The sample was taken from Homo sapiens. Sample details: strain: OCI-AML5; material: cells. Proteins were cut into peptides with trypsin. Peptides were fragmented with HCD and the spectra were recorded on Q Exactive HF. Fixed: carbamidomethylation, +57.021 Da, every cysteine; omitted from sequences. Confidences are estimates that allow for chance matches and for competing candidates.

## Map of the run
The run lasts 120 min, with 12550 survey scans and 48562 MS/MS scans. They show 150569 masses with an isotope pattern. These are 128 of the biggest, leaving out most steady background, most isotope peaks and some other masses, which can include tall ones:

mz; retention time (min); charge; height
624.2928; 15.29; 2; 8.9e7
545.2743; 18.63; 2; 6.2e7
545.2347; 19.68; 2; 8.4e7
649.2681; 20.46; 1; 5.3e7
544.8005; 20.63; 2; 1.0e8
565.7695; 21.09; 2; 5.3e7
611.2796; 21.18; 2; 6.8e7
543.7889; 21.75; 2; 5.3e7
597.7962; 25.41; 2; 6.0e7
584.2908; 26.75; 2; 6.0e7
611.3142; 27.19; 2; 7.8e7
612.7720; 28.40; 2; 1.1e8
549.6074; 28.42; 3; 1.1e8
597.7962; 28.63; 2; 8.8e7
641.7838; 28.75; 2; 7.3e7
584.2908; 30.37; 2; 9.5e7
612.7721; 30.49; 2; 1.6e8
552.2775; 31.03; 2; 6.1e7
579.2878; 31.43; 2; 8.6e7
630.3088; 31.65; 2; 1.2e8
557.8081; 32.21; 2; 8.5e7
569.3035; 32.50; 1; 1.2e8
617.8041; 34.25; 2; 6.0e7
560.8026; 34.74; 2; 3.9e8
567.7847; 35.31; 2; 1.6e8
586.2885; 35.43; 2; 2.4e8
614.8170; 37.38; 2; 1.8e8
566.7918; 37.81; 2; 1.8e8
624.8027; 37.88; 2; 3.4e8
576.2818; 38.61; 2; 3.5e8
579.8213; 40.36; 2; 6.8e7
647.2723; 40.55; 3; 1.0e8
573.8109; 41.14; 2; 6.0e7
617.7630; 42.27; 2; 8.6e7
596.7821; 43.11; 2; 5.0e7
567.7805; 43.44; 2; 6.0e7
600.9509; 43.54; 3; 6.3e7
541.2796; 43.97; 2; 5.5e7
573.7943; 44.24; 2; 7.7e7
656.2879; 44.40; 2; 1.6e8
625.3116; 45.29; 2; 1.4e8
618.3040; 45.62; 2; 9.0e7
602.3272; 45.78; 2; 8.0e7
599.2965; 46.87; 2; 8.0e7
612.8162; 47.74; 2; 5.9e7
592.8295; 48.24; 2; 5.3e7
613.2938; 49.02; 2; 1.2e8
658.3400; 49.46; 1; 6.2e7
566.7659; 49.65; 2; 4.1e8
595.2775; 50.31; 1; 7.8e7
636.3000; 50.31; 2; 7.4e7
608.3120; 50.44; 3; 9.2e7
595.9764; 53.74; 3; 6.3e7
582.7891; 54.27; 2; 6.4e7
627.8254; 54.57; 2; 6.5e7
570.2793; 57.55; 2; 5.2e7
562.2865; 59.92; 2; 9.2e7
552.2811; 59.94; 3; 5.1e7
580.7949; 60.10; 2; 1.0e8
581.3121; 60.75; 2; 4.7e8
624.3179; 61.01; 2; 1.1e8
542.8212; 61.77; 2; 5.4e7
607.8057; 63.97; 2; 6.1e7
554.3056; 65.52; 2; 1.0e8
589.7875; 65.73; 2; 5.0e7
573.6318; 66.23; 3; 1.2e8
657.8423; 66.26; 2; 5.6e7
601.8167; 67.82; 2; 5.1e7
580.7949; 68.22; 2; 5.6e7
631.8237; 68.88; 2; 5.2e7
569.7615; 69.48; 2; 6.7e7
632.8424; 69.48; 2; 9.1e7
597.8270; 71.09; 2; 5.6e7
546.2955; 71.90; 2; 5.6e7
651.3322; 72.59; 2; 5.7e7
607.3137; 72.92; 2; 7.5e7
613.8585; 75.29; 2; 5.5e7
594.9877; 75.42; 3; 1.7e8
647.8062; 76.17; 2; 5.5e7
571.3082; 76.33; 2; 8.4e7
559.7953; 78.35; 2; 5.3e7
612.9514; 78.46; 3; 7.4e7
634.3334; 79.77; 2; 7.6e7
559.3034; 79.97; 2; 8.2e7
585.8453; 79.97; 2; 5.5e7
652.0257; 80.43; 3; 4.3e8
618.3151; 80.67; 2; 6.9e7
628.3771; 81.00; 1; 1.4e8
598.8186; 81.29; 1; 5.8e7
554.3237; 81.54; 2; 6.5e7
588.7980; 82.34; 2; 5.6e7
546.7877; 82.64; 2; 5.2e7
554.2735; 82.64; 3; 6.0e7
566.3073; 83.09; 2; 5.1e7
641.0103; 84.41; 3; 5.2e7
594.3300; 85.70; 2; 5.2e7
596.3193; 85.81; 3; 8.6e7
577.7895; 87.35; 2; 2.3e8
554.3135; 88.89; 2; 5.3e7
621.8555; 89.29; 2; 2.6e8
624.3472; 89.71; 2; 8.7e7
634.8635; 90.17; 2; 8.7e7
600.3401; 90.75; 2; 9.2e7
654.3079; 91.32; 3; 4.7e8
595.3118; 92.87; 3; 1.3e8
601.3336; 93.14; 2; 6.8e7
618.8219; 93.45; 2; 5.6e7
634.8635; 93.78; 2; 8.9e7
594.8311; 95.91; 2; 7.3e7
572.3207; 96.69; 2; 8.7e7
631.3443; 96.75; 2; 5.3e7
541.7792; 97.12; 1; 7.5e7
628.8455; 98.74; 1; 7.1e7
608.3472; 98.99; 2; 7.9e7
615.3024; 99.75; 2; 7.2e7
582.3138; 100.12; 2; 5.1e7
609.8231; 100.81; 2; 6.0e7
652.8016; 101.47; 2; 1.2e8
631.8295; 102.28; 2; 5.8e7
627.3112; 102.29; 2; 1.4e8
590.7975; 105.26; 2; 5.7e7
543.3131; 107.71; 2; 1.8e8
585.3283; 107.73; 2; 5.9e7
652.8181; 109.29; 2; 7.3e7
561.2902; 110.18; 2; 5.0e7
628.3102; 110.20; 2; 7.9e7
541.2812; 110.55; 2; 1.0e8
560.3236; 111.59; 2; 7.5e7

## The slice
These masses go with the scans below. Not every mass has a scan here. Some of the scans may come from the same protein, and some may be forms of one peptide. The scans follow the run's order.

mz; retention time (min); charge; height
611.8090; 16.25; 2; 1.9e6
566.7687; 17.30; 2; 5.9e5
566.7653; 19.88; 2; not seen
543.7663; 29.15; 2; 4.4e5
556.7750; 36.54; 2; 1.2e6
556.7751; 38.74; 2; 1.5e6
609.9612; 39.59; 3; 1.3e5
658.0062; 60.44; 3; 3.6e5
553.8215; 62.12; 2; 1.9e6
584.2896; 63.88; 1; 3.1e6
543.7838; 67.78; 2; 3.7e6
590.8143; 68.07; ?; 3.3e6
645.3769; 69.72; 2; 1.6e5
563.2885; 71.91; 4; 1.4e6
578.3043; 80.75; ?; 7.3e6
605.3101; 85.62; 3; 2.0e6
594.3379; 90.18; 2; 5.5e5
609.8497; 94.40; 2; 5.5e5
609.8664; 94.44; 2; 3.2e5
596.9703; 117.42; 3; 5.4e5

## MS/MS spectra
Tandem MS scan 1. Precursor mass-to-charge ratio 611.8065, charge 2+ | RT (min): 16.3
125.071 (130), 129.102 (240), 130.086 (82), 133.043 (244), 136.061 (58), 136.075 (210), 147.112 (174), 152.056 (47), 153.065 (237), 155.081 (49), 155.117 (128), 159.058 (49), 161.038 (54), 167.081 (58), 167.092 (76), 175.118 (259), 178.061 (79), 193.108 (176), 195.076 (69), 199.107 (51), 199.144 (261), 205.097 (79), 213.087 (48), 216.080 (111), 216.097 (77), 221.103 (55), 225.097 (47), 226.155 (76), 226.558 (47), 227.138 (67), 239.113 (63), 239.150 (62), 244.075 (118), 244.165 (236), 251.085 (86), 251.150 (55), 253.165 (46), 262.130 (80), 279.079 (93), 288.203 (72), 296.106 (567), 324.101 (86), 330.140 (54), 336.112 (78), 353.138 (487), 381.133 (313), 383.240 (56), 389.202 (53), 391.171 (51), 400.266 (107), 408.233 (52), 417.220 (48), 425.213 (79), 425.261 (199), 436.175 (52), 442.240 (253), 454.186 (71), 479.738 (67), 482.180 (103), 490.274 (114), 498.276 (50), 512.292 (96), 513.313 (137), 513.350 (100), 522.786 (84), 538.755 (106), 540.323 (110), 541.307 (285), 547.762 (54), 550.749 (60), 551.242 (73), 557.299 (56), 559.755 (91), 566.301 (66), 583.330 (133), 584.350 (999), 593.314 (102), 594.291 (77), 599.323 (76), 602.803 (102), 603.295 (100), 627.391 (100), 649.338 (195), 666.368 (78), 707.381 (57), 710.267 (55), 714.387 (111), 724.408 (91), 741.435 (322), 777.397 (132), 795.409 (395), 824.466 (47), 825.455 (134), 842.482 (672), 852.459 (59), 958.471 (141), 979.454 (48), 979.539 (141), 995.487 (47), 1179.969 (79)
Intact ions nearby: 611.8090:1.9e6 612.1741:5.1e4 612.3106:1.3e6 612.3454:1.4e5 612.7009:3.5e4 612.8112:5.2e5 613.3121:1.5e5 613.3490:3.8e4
Annotated peaks: 129.102 y1-H2O, 130.086 y1-NH3, 133.043 immonium C(cam), 147.112 y1, 159.058 a1, 216.080 a2, 226.155 y2-H2O, 227.138 y2-NH3, 244.075 b2, 244.165 y2, 330.140 int(TNN), 353.138 a3, 381.133 b3, 383.240 y3-NH3, 400.266 y3, 454.186 a4, 482.180 b4, 490.274 y8²⁺, 498.276 int(NNLR), 513.350 y4, 538.755 b9²⁺, 602.803 precursor-H2O²⁺, 603.295 precursor-NH3²⁺, 627.391 y5, 710.267 b6, 724.408 y6-NH3, 741.435 y6, 824.466 y7-H2O, 825.455 y7-NH3, 842.482 y7, 979.454 b8, 979.539 y8
Leading candidate: (+26)-CGHTNNLRPK
Estimated probability: 85%
Competing matches: anything else [15%]
Protein: Ubiquitin-ribosomal protein eL40 fusion protein (UBA52, P62987)

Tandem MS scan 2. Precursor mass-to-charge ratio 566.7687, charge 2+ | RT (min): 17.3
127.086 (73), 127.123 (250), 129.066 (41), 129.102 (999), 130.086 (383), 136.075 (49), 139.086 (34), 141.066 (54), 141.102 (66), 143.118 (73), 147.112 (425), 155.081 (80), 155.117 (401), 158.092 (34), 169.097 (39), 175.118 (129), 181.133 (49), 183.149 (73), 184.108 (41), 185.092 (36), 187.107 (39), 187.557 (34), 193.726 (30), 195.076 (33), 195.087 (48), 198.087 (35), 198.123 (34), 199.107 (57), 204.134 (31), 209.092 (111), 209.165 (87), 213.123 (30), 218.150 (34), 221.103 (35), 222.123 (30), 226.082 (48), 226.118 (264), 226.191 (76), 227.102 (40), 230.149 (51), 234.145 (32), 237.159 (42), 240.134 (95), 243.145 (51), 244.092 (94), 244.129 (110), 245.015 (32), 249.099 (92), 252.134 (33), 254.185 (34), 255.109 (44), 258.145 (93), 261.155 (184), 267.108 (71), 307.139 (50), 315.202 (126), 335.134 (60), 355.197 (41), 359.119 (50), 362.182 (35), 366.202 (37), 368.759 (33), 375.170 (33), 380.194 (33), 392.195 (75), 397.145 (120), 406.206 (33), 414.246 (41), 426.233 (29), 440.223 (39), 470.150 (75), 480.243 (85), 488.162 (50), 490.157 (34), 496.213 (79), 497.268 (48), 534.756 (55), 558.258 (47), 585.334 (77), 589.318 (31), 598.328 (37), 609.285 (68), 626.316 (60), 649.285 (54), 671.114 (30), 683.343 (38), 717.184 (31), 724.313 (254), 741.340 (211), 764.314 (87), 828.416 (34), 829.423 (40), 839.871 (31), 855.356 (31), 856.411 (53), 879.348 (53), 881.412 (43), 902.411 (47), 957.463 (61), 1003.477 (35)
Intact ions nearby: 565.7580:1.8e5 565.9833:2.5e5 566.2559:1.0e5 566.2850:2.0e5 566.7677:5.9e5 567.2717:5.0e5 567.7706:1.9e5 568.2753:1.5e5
Annotated peaks: 127.123 a1, 129.102 y1-H2O, 130.086 y1-NH3, 147.112 y1, 155.117 b1, 226.191 a2, 237.159 b2-NH3, 240.134 b4-H2O²⁺, 243.145 y2-H2O, 244.129 y2-NH3, 254.185 b2, 261.155 y2, 359.119 int(NED), 366.202 b3-NH3, 375.170 y3-NH3, 392.195 y3, 480.243 b4-NH3, 488.162 int(ENED), 490.157 int(NEDM), 497.268 b4, 558.258 precursor-NH3²⁺, 609.285 b5-NH3, 626.316 b5, 724.313 b6-NH3, 741.340 b6, 855.356 b7-NH3, 879.348 y7
Leading candidate: (+26)-KVENEDMNK
Estimated probability: 90%
Protein: Septin-2 (SEPTIN2, Q15019)

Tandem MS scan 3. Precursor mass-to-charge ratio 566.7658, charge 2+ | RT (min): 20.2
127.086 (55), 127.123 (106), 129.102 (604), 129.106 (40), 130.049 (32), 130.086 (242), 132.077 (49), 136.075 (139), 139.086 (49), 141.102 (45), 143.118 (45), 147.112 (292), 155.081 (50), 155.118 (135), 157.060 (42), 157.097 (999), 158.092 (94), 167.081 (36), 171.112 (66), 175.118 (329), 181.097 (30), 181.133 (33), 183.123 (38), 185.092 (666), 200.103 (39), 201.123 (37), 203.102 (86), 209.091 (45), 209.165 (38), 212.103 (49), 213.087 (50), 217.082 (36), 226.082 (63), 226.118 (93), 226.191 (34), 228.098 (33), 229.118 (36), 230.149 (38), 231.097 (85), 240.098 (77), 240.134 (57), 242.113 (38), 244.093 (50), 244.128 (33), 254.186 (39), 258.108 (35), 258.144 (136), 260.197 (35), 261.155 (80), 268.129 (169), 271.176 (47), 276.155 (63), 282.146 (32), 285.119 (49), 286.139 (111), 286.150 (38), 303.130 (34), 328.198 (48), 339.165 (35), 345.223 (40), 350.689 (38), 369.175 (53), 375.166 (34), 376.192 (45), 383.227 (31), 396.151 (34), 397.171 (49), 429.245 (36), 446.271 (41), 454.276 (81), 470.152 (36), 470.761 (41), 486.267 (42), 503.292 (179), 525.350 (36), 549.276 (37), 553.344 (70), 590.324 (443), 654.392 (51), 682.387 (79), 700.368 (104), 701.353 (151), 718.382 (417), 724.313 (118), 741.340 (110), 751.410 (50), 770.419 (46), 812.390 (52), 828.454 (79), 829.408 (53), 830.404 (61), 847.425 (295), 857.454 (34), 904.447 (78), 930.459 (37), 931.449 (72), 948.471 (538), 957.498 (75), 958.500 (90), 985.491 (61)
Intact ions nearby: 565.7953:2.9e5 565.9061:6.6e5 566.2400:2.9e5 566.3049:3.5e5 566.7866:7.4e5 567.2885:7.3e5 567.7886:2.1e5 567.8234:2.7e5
Annotated peaks: 127.123 a1, 129.102 y1-H2O, 130.086 y1-NH3, 147.112 y1, 155.118 b1, 226.191 a2, 240.134 b4-H2O²⁺, 244.128 y2-NH3, 254.186 b2, 261.155 y2, 375.166 y3-NH3, 383.227 b3, 724.313 b6-NH3, 741.340 b6
Leading candidate: (+26)-KVENEDMNK
Estimated probability: 35%
Competing matches: anything else [65%]
Protein: Septin-2 (SEPTIN2, Q15019), if the peptide is right

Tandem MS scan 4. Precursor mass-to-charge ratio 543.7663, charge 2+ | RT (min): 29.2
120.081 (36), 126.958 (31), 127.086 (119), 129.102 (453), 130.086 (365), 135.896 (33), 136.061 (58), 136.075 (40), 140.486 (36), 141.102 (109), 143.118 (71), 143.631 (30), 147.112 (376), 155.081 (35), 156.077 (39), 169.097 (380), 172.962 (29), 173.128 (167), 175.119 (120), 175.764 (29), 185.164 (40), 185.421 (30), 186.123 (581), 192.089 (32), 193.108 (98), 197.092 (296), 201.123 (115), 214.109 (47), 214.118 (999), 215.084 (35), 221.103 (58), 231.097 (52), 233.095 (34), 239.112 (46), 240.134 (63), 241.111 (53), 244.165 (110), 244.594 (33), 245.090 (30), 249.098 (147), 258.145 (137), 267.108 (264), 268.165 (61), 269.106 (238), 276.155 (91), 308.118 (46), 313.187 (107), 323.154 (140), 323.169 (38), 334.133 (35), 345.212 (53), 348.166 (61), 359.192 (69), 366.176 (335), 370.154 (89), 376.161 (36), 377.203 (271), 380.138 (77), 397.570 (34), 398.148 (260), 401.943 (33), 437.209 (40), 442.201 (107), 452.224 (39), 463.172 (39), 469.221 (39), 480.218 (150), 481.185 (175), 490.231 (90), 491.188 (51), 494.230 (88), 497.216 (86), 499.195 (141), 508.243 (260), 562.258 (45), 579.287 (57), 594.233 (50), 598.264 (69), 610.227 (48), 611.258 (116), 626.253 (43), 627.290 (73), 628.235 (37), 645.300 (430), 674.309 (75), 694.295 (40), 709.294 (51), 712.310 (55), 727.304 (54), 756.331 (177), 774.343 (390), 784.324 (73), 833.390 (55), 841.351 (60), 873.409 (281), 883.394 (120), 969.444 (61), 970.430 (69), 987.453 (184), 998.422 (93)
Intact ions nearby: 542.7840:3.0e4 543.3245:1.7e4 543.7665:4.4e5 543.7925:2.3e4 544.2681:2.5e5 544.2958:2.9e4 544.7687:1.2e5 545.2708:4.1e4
Annotated peaks: 129.102 y1-H2O, 130.086 y1-NH3, 147.112 y1, 186.123 a2, 197.092 b2-NH3, 214.118 b2, 215.084 int(MT-H2O), 231.097 int(TE), 233.095 int(MT), 239.112 int(EH-CO), 241.111 int(HM-CO), 249.098 int(EH-H2O), 258.145 y2-H2O, 267.108 int(EH), 269.106 int(HM), 276.155 y2, 313.187 b3, 323.154 y5²⁺, 348.166 int(VEH-H2O), 359.192 y3-H2O, 366.176 int(VEH), 370.154 int(HMT), 377.203 y3, 380.138 int(EHM-H2O), 398.148 int(EHM), 437.209 y7²⁺, 480.218 int(NVEH), 490.231 y4-H2O, 494.230 y8²⁺, 497.216 int(VEHM), 499.195 int(EHMT), 508.243 y4, 562.258 b5-NH3, 579.287 b5, 627.290 y5-H2O, 645.300 y5, 756.331 y6-H2O, 774.343 y6, 873.409 y7, 969.444 y8-H2O, 970.430 y8-NH3, 987.453 y8
Leading candidate: VNVEHMTEK
Estimated probability: 99%
Protein: ATP-dependent 6-phosphofructokinase, liver type (PFKL, P17858)

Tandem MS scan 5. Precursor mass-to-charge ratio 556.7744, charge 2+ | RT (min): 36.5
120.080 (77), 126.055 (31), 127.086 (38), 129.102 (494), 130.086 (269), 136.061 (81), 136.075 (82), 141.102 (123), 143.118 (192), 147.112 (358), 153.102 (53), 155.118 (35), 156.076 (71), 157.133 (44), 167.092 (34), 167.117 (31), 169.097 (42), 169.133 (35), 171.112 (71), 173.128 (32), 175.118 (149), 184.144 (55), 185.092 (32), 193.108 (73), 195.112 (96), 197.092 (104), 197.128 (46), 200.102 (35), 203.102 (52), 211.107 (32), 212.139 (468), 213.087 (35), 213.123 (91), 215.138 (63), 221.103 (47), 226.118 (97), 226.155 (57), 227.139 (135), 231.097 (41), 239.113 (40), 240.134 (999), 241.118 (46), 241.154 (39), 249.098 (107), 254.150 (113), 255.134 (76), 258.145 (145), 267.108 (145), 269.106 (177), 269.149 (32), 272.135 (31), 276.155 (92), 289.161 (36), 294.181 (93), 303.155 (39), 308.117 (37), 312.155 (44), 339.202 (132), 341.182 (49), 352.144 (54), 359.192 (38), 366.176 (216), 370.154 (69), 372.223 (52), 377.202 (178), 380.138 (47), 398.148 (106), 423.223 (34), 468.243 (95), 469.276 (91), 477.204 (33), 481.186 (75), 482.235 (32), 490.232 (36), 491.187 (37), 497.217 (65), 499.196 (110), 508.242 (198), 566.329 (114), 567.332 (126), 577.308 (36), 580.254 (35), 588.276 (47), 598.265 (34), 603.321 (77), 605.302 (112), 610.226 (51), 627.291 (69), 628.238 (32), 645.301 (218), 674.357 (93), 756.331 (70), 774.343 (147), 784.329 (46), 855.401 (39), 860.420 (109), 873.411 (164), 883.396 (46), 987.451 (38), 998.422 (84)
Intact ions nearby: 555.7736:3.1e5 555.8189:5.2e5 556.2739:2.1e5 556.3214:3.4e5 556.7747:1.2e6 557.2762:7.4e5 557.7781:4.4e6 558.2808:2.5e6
Against scan 4, this peptide measures about 26.02 Da heavier. The peaks in common include that scan's y1, y2, y3, y4, y5, y6, y7 and y8. Moved by the same mass: that scan's b2 to 240.134, b3 to 339.202, b5 to 605.302.
Annotated peaks: 129.102 y1-H2O, 130.086 y1-NH3, 147.112 y1, 203.102 int(TE-CO), 212.139 a2, 213.087 int(TE-H2O), 231.097 int(TE), 239.113 int(EH-CO), 240.134 b2, 249.098 int(EH-H2O), 258.145 y2-H2O, 267.108 int(EH), 269.106 int(HM), 276.155 y2, 303.155 b5²⁺, 339.202 b3, 352.144 int(HMT-H2O), 359.192 y3-H2O, 366.176 int(VEH), 370.154 int(HMT), 377.202 y3, 380.138 int(EHM-H2O), 398.148 int(EHM), 468.243 b4, 490.232 y4-H2O, 497.217 int(VEHM), 499.196 int(EHMT), 508.242 y4, 577.308 a5, 588.276 b5-NH3, 605.302 b5, 627.291 y5-H2O, 645.301 y5, 756.331 y6-H2O, 774.343 y6, 855.401 y7-H2O, 873.411 y7, 987.451 y8
Leading candidate: (+26)-VNVEHMTEK
Estimated probability: 90%
Protein: ATP-dependent 6-phosphofructokinase, liver type (PFKL, P17858)

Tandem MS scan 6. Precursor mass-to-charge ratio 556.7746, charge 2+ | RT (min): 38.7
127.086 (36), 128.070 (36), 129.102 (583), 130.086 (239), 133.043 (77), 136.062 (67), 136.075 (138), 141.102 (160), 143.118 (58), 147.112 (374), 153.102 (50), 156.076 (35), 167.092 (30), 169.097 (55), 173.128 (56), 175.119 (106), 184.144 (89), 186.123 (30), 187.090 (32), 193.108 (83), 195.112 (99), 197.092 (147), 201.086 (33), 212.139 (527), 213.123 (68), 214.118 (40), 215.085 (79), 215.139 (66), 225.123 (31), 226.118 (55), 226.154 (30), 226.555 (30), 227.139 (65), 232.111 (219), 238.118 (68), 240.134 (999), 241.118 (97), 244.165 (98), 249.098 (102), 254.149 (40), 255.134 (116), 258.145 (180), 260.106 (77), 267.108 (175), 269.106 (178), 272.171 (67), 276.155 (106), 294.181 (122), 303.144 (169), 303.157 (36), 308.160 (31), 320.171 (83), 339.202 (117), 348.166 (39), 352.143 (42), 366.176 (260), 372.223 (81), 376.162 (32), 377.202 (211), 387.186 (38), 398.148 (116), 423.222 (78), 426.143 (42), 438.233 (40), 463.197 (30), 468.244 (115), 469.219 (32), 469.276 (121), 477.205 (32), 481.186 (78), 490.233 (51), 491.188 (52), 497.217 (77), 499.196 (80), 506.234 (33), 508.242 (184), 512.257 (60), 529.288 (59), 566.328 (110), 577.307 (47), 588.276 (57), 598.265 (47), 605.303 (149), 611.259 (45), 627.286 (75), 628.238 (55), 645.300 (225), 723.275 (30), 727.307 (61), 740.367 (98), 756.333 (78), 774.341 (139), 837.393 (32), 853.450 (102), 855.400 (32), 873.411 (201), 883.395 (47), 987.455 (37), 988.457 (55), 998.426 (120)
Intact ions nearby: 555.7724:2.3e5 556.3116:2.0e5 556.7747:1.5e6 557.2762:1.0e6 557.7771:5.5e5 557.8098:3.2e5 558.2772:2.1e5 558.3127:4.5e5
Same precursor as scan 5, but 2 min later. The peaks in common include scan 5's y1, y2, y3, y4, y5, y6, y7 and y8.
Annotated peaks: 129.102 y1-H2O, 130.086 y1-NH3, 147.112 y1, 212.139 a2, 240.134 b2, 258.145 y2-H2O, 276.155 y2, 303.157 b5²⁺, 339.202 b3, 348.166 int(VEH-H2O), 366.176 int(VEH), 377.202 y3, 398.148 int(EHM), 468.244 b4, 490.233 y4-H2O, 497.217 int(VEHM), 499.196 int(EHMT), 508.242 y4, 577.307 a5, 588.276 b5-NH3, 605.303 b5, 627.286 y5-H2O, 645.300 y5, 756.333 y6-H2O, 774.341 y6, 837.393 b7, 855.400 y7-H2O, 873.411 y7, 987.455 y8
Leading candidate: (+26)-VNVEHMTEK
Estimated probability: 90%
Protein: ATP-dependent 6-phosphofructokinase, liver type (PFKL, P17858)

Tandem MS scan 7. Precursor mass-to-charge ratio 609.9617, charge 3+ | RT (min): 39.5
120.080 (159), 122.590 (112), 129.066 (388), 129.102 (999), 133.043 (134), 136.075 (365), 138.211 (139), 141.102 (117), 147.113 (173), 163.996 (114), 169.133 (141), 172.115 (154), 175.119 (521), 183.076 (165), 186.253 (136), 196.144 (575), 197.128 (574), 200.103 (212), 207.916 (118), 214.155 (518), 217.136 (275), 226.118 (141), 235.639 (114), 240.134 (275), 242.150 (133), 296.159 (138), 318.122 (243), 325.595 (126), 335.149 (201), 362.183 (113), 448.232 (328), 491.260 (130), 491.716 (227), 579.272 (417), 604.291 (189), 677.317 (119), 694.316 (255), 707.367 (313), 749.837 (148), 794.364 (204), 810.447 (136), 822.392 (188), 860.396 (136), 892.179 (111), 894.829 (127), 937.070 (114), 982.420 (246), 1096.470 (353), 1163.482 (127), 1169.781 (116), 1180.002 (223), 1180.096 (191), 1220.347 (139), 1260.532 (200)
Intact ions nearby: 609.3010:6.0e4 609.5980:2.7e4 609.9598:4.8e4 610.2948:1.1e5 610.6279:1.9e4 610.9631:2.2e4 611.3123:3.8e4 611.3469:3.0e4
Annotated peaks: 133.043 immonium C(cam), 136.075 immonium Y, 175.119 y1, 214.155 a2, 242.150 b2, 296.159 b3-NH3, 318.122 y2-NH3, 335.149 y2, 448.232 y3, 491.260 int(AQKY), 491.716 y7²⁺, 579.272 y4, 694.316 y10²⁺, 707.367 y5, 749.837 y11-NH3²⁺, 822.392 y6, 982.420 y7, 1096.470 y8
Leading candidate: QLAQKYNCDKMICR
Estimated probability: 99%
Protein: Ubiquitin-ribosomal protein eL40 fusion protein (UBA52, P62987)

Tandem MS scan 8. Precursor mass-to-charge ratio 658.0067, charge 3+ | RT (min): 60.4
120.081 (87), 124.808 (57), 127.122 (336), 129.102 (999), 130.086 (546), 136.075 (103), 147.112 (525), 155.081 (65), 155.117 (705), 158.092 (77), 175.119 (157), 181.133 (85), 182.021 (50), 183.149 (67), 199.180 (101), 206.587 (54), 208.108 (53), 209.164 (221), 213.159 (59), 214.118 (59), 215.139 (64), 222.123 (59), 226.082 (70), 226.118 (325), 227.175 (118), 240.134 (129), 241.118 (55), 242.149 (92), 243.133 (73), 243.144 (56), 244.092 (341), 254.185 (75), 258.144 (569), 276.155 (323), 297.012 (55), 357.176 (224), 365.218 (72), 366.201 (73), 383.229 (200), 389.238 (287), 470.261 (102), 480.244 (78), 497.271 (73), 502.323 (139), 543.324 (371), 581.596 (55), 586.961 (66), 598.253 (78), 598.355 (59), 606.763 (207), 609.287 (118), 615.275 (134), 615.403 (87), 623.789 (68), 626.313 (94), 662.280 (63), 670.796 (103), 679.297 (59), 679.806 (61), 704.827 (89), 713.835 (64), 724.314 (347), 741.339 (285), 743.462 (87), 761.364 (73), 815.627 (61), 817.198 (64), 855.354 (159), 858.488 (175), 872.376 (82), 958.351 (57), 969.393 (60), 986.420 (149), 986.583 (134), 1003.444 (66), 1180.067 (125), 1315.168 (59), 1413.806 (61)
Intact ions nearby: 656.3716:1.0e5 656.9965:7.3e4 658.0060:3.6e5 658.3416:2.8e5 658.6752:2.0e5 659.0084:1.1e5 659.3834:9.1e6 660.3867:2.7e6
Relative to scan 2, the neutral mass is about 839.48 Da heavier. The peaks in common include that scan's b1, b2, b4, b5, b6 and y1.
Annotated peaks: 127.122 a1, 129.102 y1-H2O, 130.086 y1-NH3, 147.112 y1, 155.117 b1, 199.180 int(IL-CO), 215.139 int(LE-CO), 226.082 int(EN-H2O), 227.175 int(IL), 240.134 b4-H2O²⁺, 242.149 int(QI), 243.133 int(LE), 243.144 int(NK), 244.092 int(EN), 254.185 b2, 258.144 y2-H2O, 276.155 y2, 357.176 int(DQI), 365.218 b3-H2O, 366.201 b3-NH3, 383.229 b3, 389.238 y3, 470.261 int(DQIL), 480.244 b4-NH3, 497.271 b4, 502.323 y4, 606.763 b10-NH3²⁺, 609.287 b5-NH3, 615.275 b10²⁺, 615.403 y5, 626.313 b5, 670.796 b11-NH3²⁺, 679.297 b11²⁺, 724.314 b6-NH3, 741.339 b6, 743.462 y6, 855.354 b7-NH3, 858.488 y7, 872.376 b7, 969.393 b8-NH3, 986.420 b8, 986.583 y8
Leading candidate: (+26)-KVENEDMNKDQILLEK
Estimated probability: 90%
Protein: Septin-2 (SEPTIN2, Q15019)

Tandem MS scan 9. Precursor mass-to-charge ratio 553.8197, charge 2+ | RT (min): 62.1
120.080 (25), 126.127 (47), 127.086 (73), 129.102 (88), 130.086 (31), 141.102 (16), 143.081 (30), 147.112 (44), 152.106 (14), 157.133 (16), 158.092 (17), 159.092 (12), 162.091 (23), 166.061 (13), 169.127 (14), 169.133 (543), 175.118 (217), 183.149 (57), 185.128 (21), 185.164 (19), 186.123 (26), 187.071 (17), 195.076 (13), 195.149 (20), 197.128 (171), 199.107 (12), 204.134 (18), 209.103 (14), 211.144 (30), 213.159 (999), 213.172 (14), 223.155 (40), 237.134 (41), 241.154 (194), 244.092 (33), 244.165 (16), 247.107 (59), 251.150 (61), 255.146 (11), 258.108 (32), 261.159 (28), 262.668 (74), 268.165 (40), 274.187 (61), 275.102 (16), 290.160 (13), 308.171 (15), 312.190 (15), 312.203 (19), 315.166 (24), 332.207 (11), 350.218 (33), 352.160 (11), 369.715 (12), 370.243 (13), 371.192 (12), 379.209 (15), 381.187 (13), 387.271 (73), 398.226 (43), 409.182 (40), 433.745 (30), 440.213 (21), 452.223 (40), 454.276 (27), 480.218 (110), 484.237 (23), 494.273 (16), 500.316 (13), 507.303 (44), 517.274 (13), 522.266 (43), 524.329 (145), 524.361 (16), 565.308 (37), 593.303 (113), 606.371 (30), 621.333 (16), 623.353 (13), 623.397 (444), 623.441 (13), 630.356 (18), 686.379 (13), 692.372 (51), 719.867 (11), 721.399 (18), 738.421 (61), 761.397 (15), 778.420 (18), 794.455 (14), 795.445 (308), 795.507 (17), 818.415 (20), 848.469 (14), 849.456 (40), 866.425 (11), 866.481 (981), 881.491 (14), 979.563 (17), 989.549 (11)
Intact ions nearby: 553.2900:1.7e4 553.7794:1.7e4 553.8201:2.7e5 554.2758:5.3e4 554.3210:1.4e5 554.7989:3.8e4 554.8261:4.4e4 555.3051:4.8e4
Annotated peaks: 157.133 int(LA-CO), 158.092 y1-NH3, 175.118 y1, 185.128 int(LA), 213.159 a2, 223.155 int(HI-CO), 237.134 int(VH), 241.154 b2, 244.092 int(AGD), 251.150 int(HI), 274.187 y2, 312.190 b3, 312.203 y5²⁺, 350.218 int(VHI), 352.160 int(DVH), 369.715 y6²⁺, 370.243 y3-NH3, 387.271 y3, 398.226 y7²⁺, 409.182 int(GDVH), 433.745 y8²⁺, 484.237 b5, 507.303 y4-NH3, 524.329 y4, 606.371 y5-NH3, 623.397 y5, 721.399 y6-NH3, 738.421 y6, 778.420 y7-NH3, 795.445 y7, 848.469 y8-H2O, 849.456 y8-NH3, 866.481 y8, 979.563 y9
Leading candidate: (+26)-TLAGDVHIVR
Estimated probability: 85%
Competing matches: anything else [15%]
Protein: Vacuolar protein sorting-associated protein 29 (VPS29, Q9UBQ0)

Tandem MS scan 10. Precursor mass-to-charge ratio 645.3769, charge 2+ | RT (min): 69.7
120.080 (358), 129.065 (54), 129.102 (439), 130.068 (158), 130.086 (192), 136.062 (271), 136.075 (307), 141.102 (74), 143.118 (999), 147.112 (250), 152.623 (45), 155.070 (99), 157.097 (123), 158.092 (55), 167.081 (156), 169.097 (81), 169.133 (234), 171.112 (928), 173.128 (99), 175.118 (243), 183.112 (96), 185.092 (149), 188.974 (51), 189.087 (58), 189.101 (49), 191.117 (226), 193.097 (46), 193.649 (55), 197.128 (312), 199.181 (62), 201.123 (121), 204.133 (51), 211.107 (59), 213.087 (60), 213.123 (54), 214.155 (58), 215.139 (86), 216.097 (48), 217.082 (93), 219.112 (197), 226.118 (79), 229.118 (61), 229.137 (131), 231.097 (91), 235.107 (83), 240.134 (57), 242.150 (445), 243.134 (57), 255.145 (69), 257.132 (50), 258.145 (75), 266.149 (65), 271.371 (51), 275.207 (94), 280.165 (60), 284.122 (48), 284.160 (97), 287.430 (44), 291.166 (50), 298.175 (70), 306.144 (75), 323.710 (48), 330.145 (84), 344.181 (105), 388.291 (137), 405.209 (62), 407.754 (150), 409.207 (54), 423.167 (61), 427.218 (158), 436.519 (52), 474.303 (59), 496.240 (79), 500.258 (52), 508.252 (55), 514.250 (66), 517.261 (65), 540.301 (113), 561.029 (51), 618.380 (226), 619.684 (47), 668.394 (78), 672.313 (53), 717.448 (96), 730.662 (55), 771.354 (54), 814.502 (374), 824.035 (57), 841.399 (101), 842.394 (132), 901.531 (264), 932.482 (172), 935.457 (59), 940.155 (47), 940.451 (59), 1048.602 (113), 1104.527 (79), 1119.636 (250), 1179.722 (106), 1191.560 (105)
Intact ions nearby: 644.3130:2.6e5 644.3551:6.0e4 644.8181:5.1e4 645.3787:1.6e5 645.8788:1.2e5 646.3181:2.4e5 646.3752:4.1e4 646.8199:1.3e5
Annotated peaks: 120.080 immonium F, 129.102 y1-H2O, 130.086 y1-NH3, 143.118 a2, 147.112 y1, 171.112 b2, 214.155 a3, 242.150 b3, 266.149 int(SPV-H2O), 275.207 y2, 280.165 int(PVT-H2O), 284.160 int(SPV), 298.175 int(PVT), 306.144 int(AFS), 344.181 int(TEL), 388.291 y3, 405.209 int(VAFS), 407.754 y7²⁺, 427.218 int(PVTE), 540.301 int(PVTEL), 618.380 y5, 668.394 int(PVTELK), 717.448 y6, 814.502 y7, 901.531 y8, 1048.602 y9, 1119.636 y10
Leading candidate: AVAFSPVTELKK
Estimated probability: 99%
Protein: ATP-dependent 6-phosphofructokinase, liver type (PFKL, P17858)

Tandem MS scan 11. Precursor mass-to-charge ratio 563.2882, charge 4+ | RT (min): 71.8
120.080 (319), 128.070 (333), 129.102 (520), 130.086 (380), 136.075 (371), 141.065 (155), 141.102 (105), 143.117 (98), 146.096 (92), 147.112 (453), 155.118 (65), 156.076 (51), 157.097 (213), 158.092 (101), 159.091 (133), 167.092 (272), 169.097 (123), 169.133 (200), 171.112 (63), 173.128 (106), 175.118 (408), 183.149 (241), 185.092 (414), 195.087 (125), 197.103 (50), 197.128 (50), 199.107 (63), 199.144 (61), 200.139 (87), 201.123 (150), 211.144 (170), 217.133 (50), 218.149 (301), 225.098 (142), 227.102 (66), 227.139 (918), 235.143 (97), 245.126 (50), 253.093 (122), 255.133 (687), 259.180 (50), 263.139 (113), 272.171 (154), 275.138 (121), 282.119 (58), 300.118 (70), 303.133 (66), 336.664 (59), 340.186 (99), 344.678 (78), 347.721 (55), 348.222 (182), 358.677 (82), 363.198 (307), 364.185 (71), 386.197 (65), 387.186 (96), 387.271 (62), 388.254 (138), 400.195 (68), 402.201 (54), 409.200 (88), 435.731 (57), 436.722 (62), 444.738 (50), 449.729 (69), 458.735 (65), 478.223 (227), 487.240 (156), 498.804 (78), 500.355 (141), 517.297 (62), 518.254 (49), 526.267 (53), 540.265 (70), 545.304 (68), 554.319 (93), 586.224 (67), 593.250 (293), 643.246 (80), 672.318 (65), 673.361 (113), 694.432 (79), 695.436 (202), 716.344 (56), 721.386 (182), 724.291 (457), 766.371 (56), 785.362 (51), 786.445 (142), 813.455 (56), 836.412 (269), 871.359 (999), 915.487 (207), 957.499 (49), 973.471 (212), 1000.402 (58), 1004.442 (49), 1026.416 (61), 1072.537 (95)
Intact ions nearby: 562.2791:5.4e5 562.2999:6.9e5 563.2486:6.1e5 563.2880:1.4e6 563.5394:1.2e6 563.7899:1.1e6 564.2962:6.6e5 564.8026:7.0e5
Annotated peaks: 120.080 immonium F, 128.070 b1, 129.102 y1-H2O, 130.086 y1-NH3, 136.075 immonium Y, 147.112 y1, 157.097 a2, 185.092 b2, 200.139 y2-H2O, 201.123 y2-NH3, 218.149 y2, 282.119 int(SHG), 358.677 b7²⁺, 364.185 int(TVY), 388.254 y4, 400.195 b8-H2O²⁺, 409.200 b8²⁺, 449.729 b9-H2O²⁺, 458.735 b9²⁺, 487.240 y9²⁺, 517.297 y5, 540.265 b10²⁺, 716.344 b7, 721.386 y7, 836.412 y8, 973.471 y9, 1072.537 y10
Leading candidate: (+26)-TGISHGHTVYVVHDGFEGLAK
Estimated probability: 80%
Competing matches: anything else [20%]
Protein: ATP-dependent 6-phosphofructokinase, liver type (PFKL, P17858), if the peptide is right

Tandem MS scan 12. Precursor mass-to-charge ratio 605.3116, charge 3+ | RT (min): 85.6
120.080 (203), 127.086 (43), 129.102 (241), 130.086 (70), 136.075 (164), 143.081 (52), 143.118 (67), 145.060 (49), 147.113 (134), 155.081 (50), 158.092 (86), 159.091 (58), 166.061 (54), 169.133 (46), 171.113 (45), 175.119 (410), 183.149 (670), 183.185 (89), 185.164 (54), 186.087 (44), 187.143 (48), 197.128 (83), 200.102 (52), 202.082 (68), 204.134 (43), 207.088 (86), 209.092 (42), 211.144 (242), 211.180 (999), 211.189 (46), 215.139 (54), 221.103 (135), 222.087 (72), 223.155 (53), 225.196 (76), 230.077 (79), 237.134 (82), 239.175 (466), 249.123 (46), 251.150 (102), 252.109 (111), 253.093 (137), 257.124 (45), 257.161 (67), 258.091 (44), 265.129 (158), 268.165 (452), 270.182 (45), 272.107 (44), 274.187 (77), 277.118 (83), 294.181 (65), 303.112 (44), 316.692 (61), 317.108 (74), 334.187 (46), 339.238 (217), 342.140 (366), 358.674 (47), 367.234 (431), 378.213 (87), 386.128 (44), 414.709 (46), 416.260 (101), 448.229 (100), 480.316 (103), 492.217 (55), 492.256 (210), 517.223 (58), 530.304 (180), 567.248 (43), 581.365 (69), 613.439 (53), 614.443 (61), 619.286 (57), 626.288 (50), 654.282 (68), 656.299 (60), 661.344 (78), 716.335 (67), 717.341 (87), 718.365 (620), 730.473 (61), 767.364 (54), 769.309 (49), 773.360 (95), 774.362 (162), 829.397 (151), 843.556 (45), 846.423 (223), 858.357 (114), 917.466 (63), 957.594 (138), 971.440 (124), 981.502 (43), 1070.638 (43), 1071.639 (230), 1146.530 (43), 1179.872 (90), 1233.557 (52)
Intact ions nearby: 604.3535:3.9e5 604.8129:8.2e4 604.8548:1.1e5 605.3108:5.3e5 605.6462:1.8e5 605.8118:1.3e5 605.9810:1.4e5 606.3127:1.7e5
Annotated peaks: 158.092 y1-NH3, 175.119 y1, 183.149 a2, 202.082 int(SGG), 211.144 b2, 230.077 int(GGD), 257.124 int(AQG), 257.161 y2-NH3, 268.165 b3, 270.182 int(IGV), 274.187 y2, 303.112 int(GMN), 317.108 int(SGGD), 339.238 a4, 367.234 b4, 416.260 y4, 480.316 b5, 530.304 y5, 581.365 b6, 661.344 y6, 718.365 y7, 829.397 y8-NH3, 846.423 y8, 917.466 y9, 1146.530 y12, 1233.557 y13
Leading candidate: (+26)-AIGVLTSGGDAQGMNAAVR
Estimated probability: 90%
Protein: ATP-dependent 6-phosphofructokinase, liver type (PFKL, P17858) (or a close relative)

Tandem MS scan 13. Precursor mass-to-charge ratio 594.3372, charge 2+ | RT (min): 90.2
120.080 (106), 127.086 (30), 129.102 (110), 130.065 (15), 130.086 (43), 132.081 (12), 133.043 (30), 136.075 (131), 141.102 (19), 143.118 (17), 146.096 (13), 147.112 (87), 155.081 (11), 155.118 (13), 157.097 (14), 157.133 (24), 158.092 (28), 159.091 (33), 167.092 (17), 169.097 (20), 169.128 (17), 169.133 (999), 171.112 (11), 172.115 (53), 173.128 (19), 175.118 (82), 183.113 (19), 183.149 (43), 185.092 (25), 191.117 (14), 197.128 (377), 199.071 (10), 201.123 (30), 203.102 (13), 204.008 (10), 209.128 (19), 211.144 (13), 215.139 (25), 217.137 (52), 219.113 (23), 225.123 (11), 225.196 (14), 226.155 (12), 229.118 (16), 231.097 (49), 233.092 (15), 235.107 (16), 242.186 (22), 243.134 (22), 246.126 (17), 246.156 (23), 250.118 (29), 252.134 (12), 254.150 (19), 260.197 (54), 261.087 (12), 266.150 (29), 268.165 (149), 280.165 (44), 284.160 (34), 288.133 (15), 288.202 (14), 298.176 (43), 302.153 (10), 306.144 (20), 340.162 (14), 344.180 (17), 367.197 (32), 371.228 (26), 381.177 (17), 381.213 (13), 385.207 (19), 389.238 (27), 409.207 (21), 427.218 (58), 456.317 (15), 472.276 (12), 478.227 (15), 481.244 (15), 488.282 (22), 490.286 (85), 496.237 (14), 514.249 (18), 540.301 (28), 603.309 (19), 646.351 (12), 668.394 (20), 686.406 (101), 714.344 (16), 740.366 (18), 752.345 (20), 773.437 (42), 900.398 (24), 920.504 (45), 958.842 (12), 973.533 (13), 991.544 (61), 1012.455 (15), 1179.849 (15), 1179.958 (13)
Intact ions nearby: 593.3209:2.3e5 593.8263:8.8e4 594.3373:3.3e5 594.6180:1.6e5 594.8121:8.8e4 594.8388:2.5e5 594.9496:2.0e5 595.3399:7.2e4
Annotated peaks: 120.080 immonium F, 129.102 y1-H2O, 130.086 y1-NH3, 143.118 int(VA-CO), 147.112 y1, 157.097 int(SP-CO), 169.133 a2, 171.112 int(VA), 173.128 int(VT-CO), 183.113 int(VT-H2O), 185.092 int(SP), 191.117 int(AF-CO), 197.128 b2, 201.123 int(VT), 203.102 int(TE-CO), 215.139 int(EL-CO), 219.113 int(AF), 225.123 int(EL-H2O), 231.097 int(TE), 235.107 int(FS), 242.186 y2-H2O, 243.134 int(EL), 260.197 y2, 266.150 int(SPV-H2O), 268.165 b3, 280.165 int(PVT-H2O), 284.160 int(SPV), 288.133 int(AFS-H2O), 298.176 int(PVT), 306.144 int(AFS), 344.180 int(TEL), 371.228 y3-H2O, 385.207 int(SPVT), 389.238 y3, 427.218 int(PVTE), 472.276 y4-H2O, 490.286 y4, 540.301 int(PVTEL), 668.394 y6-H2O, 686.406 y6, 773.437 y7, 920.504 y8, 973.533 y9-H2O, 991.544 y9
Leading candidate: (+26)-AVAFSPVTELK
Estimated probability: 85%
Competing matches: anything else [15%]
Protein: ATP-dependent 6-phosphofructokinase, liver type (PFKL, P17858)

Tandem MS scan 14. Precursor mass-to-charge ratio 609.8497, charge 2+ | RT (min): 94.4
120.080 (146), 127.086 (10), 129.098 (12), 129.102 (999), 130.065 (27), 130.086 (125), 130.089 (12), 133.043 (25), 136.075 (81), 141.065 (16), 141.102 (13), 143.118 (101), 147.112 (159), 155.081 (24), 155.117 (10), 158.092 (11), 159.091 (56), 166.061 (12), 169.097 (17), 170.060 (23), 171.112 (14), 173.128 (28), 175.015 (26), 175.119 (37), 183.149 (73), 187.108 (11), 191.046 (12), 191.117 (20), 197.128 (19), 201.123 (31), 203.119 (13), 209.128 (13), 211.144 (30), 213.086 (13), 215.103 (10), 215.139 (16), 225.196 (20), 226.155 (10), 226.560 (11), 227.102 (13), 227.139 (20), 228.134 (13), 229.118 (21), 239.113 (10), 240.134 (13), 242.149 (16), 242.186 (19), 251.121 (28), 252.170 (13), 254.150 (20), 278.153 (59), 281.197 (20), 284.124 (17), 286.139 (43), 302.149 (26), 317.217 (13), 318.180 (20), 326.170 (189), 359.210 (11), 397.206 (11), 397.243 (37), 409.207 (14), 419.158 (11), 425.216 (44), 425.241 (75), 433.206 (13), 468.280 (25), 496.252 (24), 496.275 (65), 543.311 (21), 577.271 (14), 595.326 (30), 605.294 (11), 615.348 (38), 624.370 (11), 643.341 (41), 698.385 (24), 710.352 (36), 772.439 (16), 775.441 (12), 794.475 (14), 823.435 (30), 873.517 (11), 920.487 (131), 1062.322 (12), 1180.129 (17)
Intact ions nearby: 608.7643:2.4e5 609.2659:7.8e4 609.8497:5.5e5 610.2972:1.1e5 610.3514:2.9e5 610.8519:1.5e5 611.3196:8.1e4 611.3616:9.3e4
Annotated peaks: 120.080 immonium F, 129.102 y1-H2O, 130.086 y1-NH3, 143.118 a2, 147.112 y1, 171.112 b2, 278.153 y2, 281.197 b3-H2O, 286.139 int(DVA), 318.180 int(VAF), 326.170 int(PLD), 425.216 y3, 425.241 int(PLDV), 433.206 int(DVAF), 496.252 y4, 496.275 int(PLDVA), 595.326 y5, 624.370 b6, 643.341 int(PLDVAF), 710.352 y6, 794.475 b8, 823.435 y7, 920.487 y8
Leading candidate: GLKPLDVAFMK
Estimated probability: 99%
Protein: Septin-2 (SEPTIN2, Q15019)

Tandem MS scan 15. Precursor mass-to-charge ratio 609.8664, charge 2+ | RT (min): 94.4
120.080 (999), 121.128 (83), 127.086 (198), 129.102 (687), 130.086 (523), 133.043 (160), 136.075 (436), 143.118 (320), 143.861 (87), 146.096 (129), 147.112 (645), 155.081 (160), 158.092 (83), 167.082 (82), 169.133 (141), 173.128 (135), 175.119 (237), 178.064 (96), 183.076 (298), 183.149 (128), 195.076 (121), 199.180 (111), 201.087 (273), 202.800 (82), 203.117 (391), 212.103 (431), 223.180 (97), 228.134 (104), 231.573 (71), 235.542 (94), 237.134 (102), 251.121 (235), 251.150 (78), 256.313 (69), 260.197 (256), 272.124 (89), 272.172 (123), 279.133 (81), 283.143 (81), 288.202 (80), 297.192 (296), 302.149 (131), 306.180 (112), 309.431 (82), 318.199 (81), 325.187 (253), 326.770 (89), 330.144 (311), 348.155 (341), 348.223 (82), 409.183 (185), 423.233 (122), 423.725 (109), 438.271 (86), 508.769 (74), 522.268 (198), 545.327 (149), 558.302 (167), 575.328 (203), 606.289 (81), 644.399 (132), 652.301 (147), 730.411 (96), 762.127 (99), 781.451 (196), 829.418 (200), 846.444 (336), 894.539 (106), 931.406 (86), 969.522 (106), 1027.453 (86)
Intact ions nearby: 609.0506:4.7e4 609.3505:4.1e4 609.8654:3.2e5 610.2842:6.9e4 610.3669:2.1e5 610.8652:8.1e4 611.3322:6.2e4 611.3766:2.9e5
Annotated peaks: 127.086 a1, 129.102 y1-H2O, 130.086 y1-NH3, 147.112 y1, 155.081 b1, 195.076 b2-NH3, 212.103 b2, 260.197 y2, 272.124 int(VGD), 297.192 a3, 325.187 b3, 409.183 int(HVGD), 423.725 b8²⁺, 438.271 b4, 545.327 y5, 558.302 b5-NH3, 575.328 b5, 644.399 y6, 781.451 y7, 829.418 b8-NH3, 846.444 b8, 894.539 y8
Leading candidate: (+26)-QGLLHVGDIIK
Estimated probability: 90%
Protein: Protein PALS2 (PALS2, Q9NZW5) (or a close relative)

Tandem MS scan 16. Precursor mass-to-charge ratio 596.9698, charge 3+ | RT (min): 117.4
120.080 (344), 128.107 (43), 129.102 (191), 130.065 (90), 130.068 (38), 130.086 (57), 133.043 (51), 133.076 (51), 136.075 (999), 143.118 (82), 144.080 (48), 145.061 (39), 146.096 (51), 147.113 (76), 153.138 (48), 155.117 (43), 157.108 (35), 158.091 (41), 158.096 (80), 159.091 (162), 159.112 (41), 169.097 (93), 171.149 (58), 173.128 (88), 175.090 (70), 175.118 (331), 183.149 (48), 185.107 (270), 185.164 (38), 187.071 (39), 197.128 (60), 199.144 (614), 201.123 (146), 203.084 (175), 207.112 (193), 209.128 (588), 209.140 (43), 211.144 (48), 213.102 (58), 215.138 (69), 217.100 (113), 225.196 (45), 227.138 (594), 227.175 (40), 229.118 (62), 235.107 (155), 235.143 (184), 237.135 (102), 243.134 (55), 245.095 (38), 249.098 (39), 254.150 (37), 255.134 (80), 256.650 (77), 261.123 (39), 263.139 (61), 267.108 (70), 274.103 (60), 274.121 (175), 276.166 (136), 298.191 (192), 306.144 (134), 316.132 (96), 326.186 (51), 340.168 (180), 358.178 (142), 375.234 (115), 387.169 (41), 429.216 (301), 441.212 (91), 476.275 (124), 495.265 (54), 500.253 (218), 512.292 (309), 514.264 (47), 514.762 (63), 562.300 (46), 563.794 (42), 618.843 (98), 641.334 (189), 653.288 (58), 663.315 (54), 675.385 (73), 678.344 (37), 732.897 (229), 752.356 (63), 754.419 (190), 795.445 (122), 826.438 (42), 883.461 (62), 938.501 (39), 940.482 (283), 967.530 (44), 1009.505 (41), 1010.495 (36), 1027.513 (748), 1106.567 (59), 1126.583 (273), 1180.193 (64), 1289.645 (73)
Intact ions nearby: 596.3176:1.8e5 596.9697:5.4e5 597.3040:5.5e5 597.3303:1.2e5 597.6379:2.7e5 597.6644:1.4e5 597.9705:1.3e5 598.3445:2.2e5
Annotated peaks: 136.075 immonium Y, 145.061 int(SG), 157.108 y1-H2O, 158.091 y1-NH3, 173.128 int(VT-CO), 175.090 int(MA-CO), 175.118 y1, 187.071 int(GE), 199.144 a2, 201.123 int(VT), 203.084 int(MA), 207.112 int(AY-CO), 209.128 b2-H2O, 209.140 int(HV-CO), 215.138 int(EL-CO), 227.138 b2, 235.107 int(AY), 235.143 int(YV-CO), 237.135 int(HV), 243.134 int(EL), 249.098 int(EH-H2O), 256.650 y4²⁺, 263.139 int(YV), 267.108 int(EH), 274.103 int(SGE), 274.121 int(MAA), 276.166 y2, 306.144 int(AAY), 340.168 b3-H2O, 358.178 b3, 375.234 y3, 429.216 b4, 495.265 y4-NH3, 500.253 b5, 512.292 y4, 514.264 y9²⁺, 563.794 y10²⁺, 641.334 y5, 663.315 b6, 754.419 y6, 883.461 y7, 940.482 y8, 1009.505 y9-H2O, 1010.495 y9-NH3, 1027.513 y9, 1126.583 y10, 1289.645 y11
Leading candidate: (+26)-ISMAAYVSGELEHVTR
Estimated probability: 90%
Protein: ATP-dependent 6-phosphofructokinase, liver type (PFKL, P17858)

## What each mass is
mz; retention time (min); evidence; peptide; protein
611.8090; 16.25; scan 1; (+26)-CGHTNNLRPK; UBA52
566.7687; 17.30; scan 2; (+26)-KVENEDMNK; SEPTIN2
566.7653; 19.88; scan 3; (+26)-KVENEDMNK (only a guess); SEPTIN2, if the peptide is right
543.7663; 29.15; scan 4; VNVEHMTEK; PFKL
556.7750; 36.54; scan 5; (+26)-VNVEHMTEK; PFKL
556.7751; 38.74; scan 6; (+26)-VNVEHMTEK; PFKL
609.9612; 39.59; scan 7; QLAQKYNCDKMICR; UBA52
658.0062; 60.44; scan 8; (+26)-KVENEDMNKDQILLEK; SEPTIN2
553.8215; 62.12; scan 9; (+26)-TLAGDVHIVR; VPS29
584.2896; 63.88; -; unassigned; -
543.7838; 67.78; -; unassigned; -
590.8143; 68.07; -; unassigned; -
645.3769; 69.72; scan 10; AVAFSPVTELKK; PFKL
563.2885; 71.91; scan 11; (+26)-TGISHGHTVYVVHDGFEGLAK (uncertain); PFKL, if the peptide is right
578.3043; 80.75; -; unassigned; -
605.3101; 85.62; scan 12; (+26)-AIGVLTSGGDAQGMNAAVR; PFKL (or a close relative)
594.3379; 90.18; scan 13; (+26)-AVAFSPVTELK; PFKL
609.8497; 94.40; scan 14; GLKPLDVAFMK; SEPTIN2
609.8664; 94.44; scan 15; (+26)-QGLLHVGDIIK; PALS2 (or a close relative)
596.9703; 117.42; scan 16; (+26)-ISMAAYVSGELEHVTR; PFKL

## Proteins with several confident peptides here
- Scans 1 and 7: 2 peptides of Ubiquitin-ribosomal protein eL40 fusion protein (UBA52, P62987). These scans cover residues 84-97 and 115-124 of its 128 residues.
- Scans 2, 8 and 14: 3 peptides of Septin-2 (SEPTIN2, Q15019). These scans cover residues 159-169 and 310-325 of its 361 residues. Scan 3 may belong here too.
- Scans 4, 5, 6, 10, 12, 13 and 16: 5 peptides of ATP-dependent 6-phosphofructokinase, liver type (PFKL, P17858). These scans cover residues 17-35, 606-614, 716-727 and 756-771 of its 780 residues. 1 of the peptides could also come from a close relative. Scan 11 may belong here too.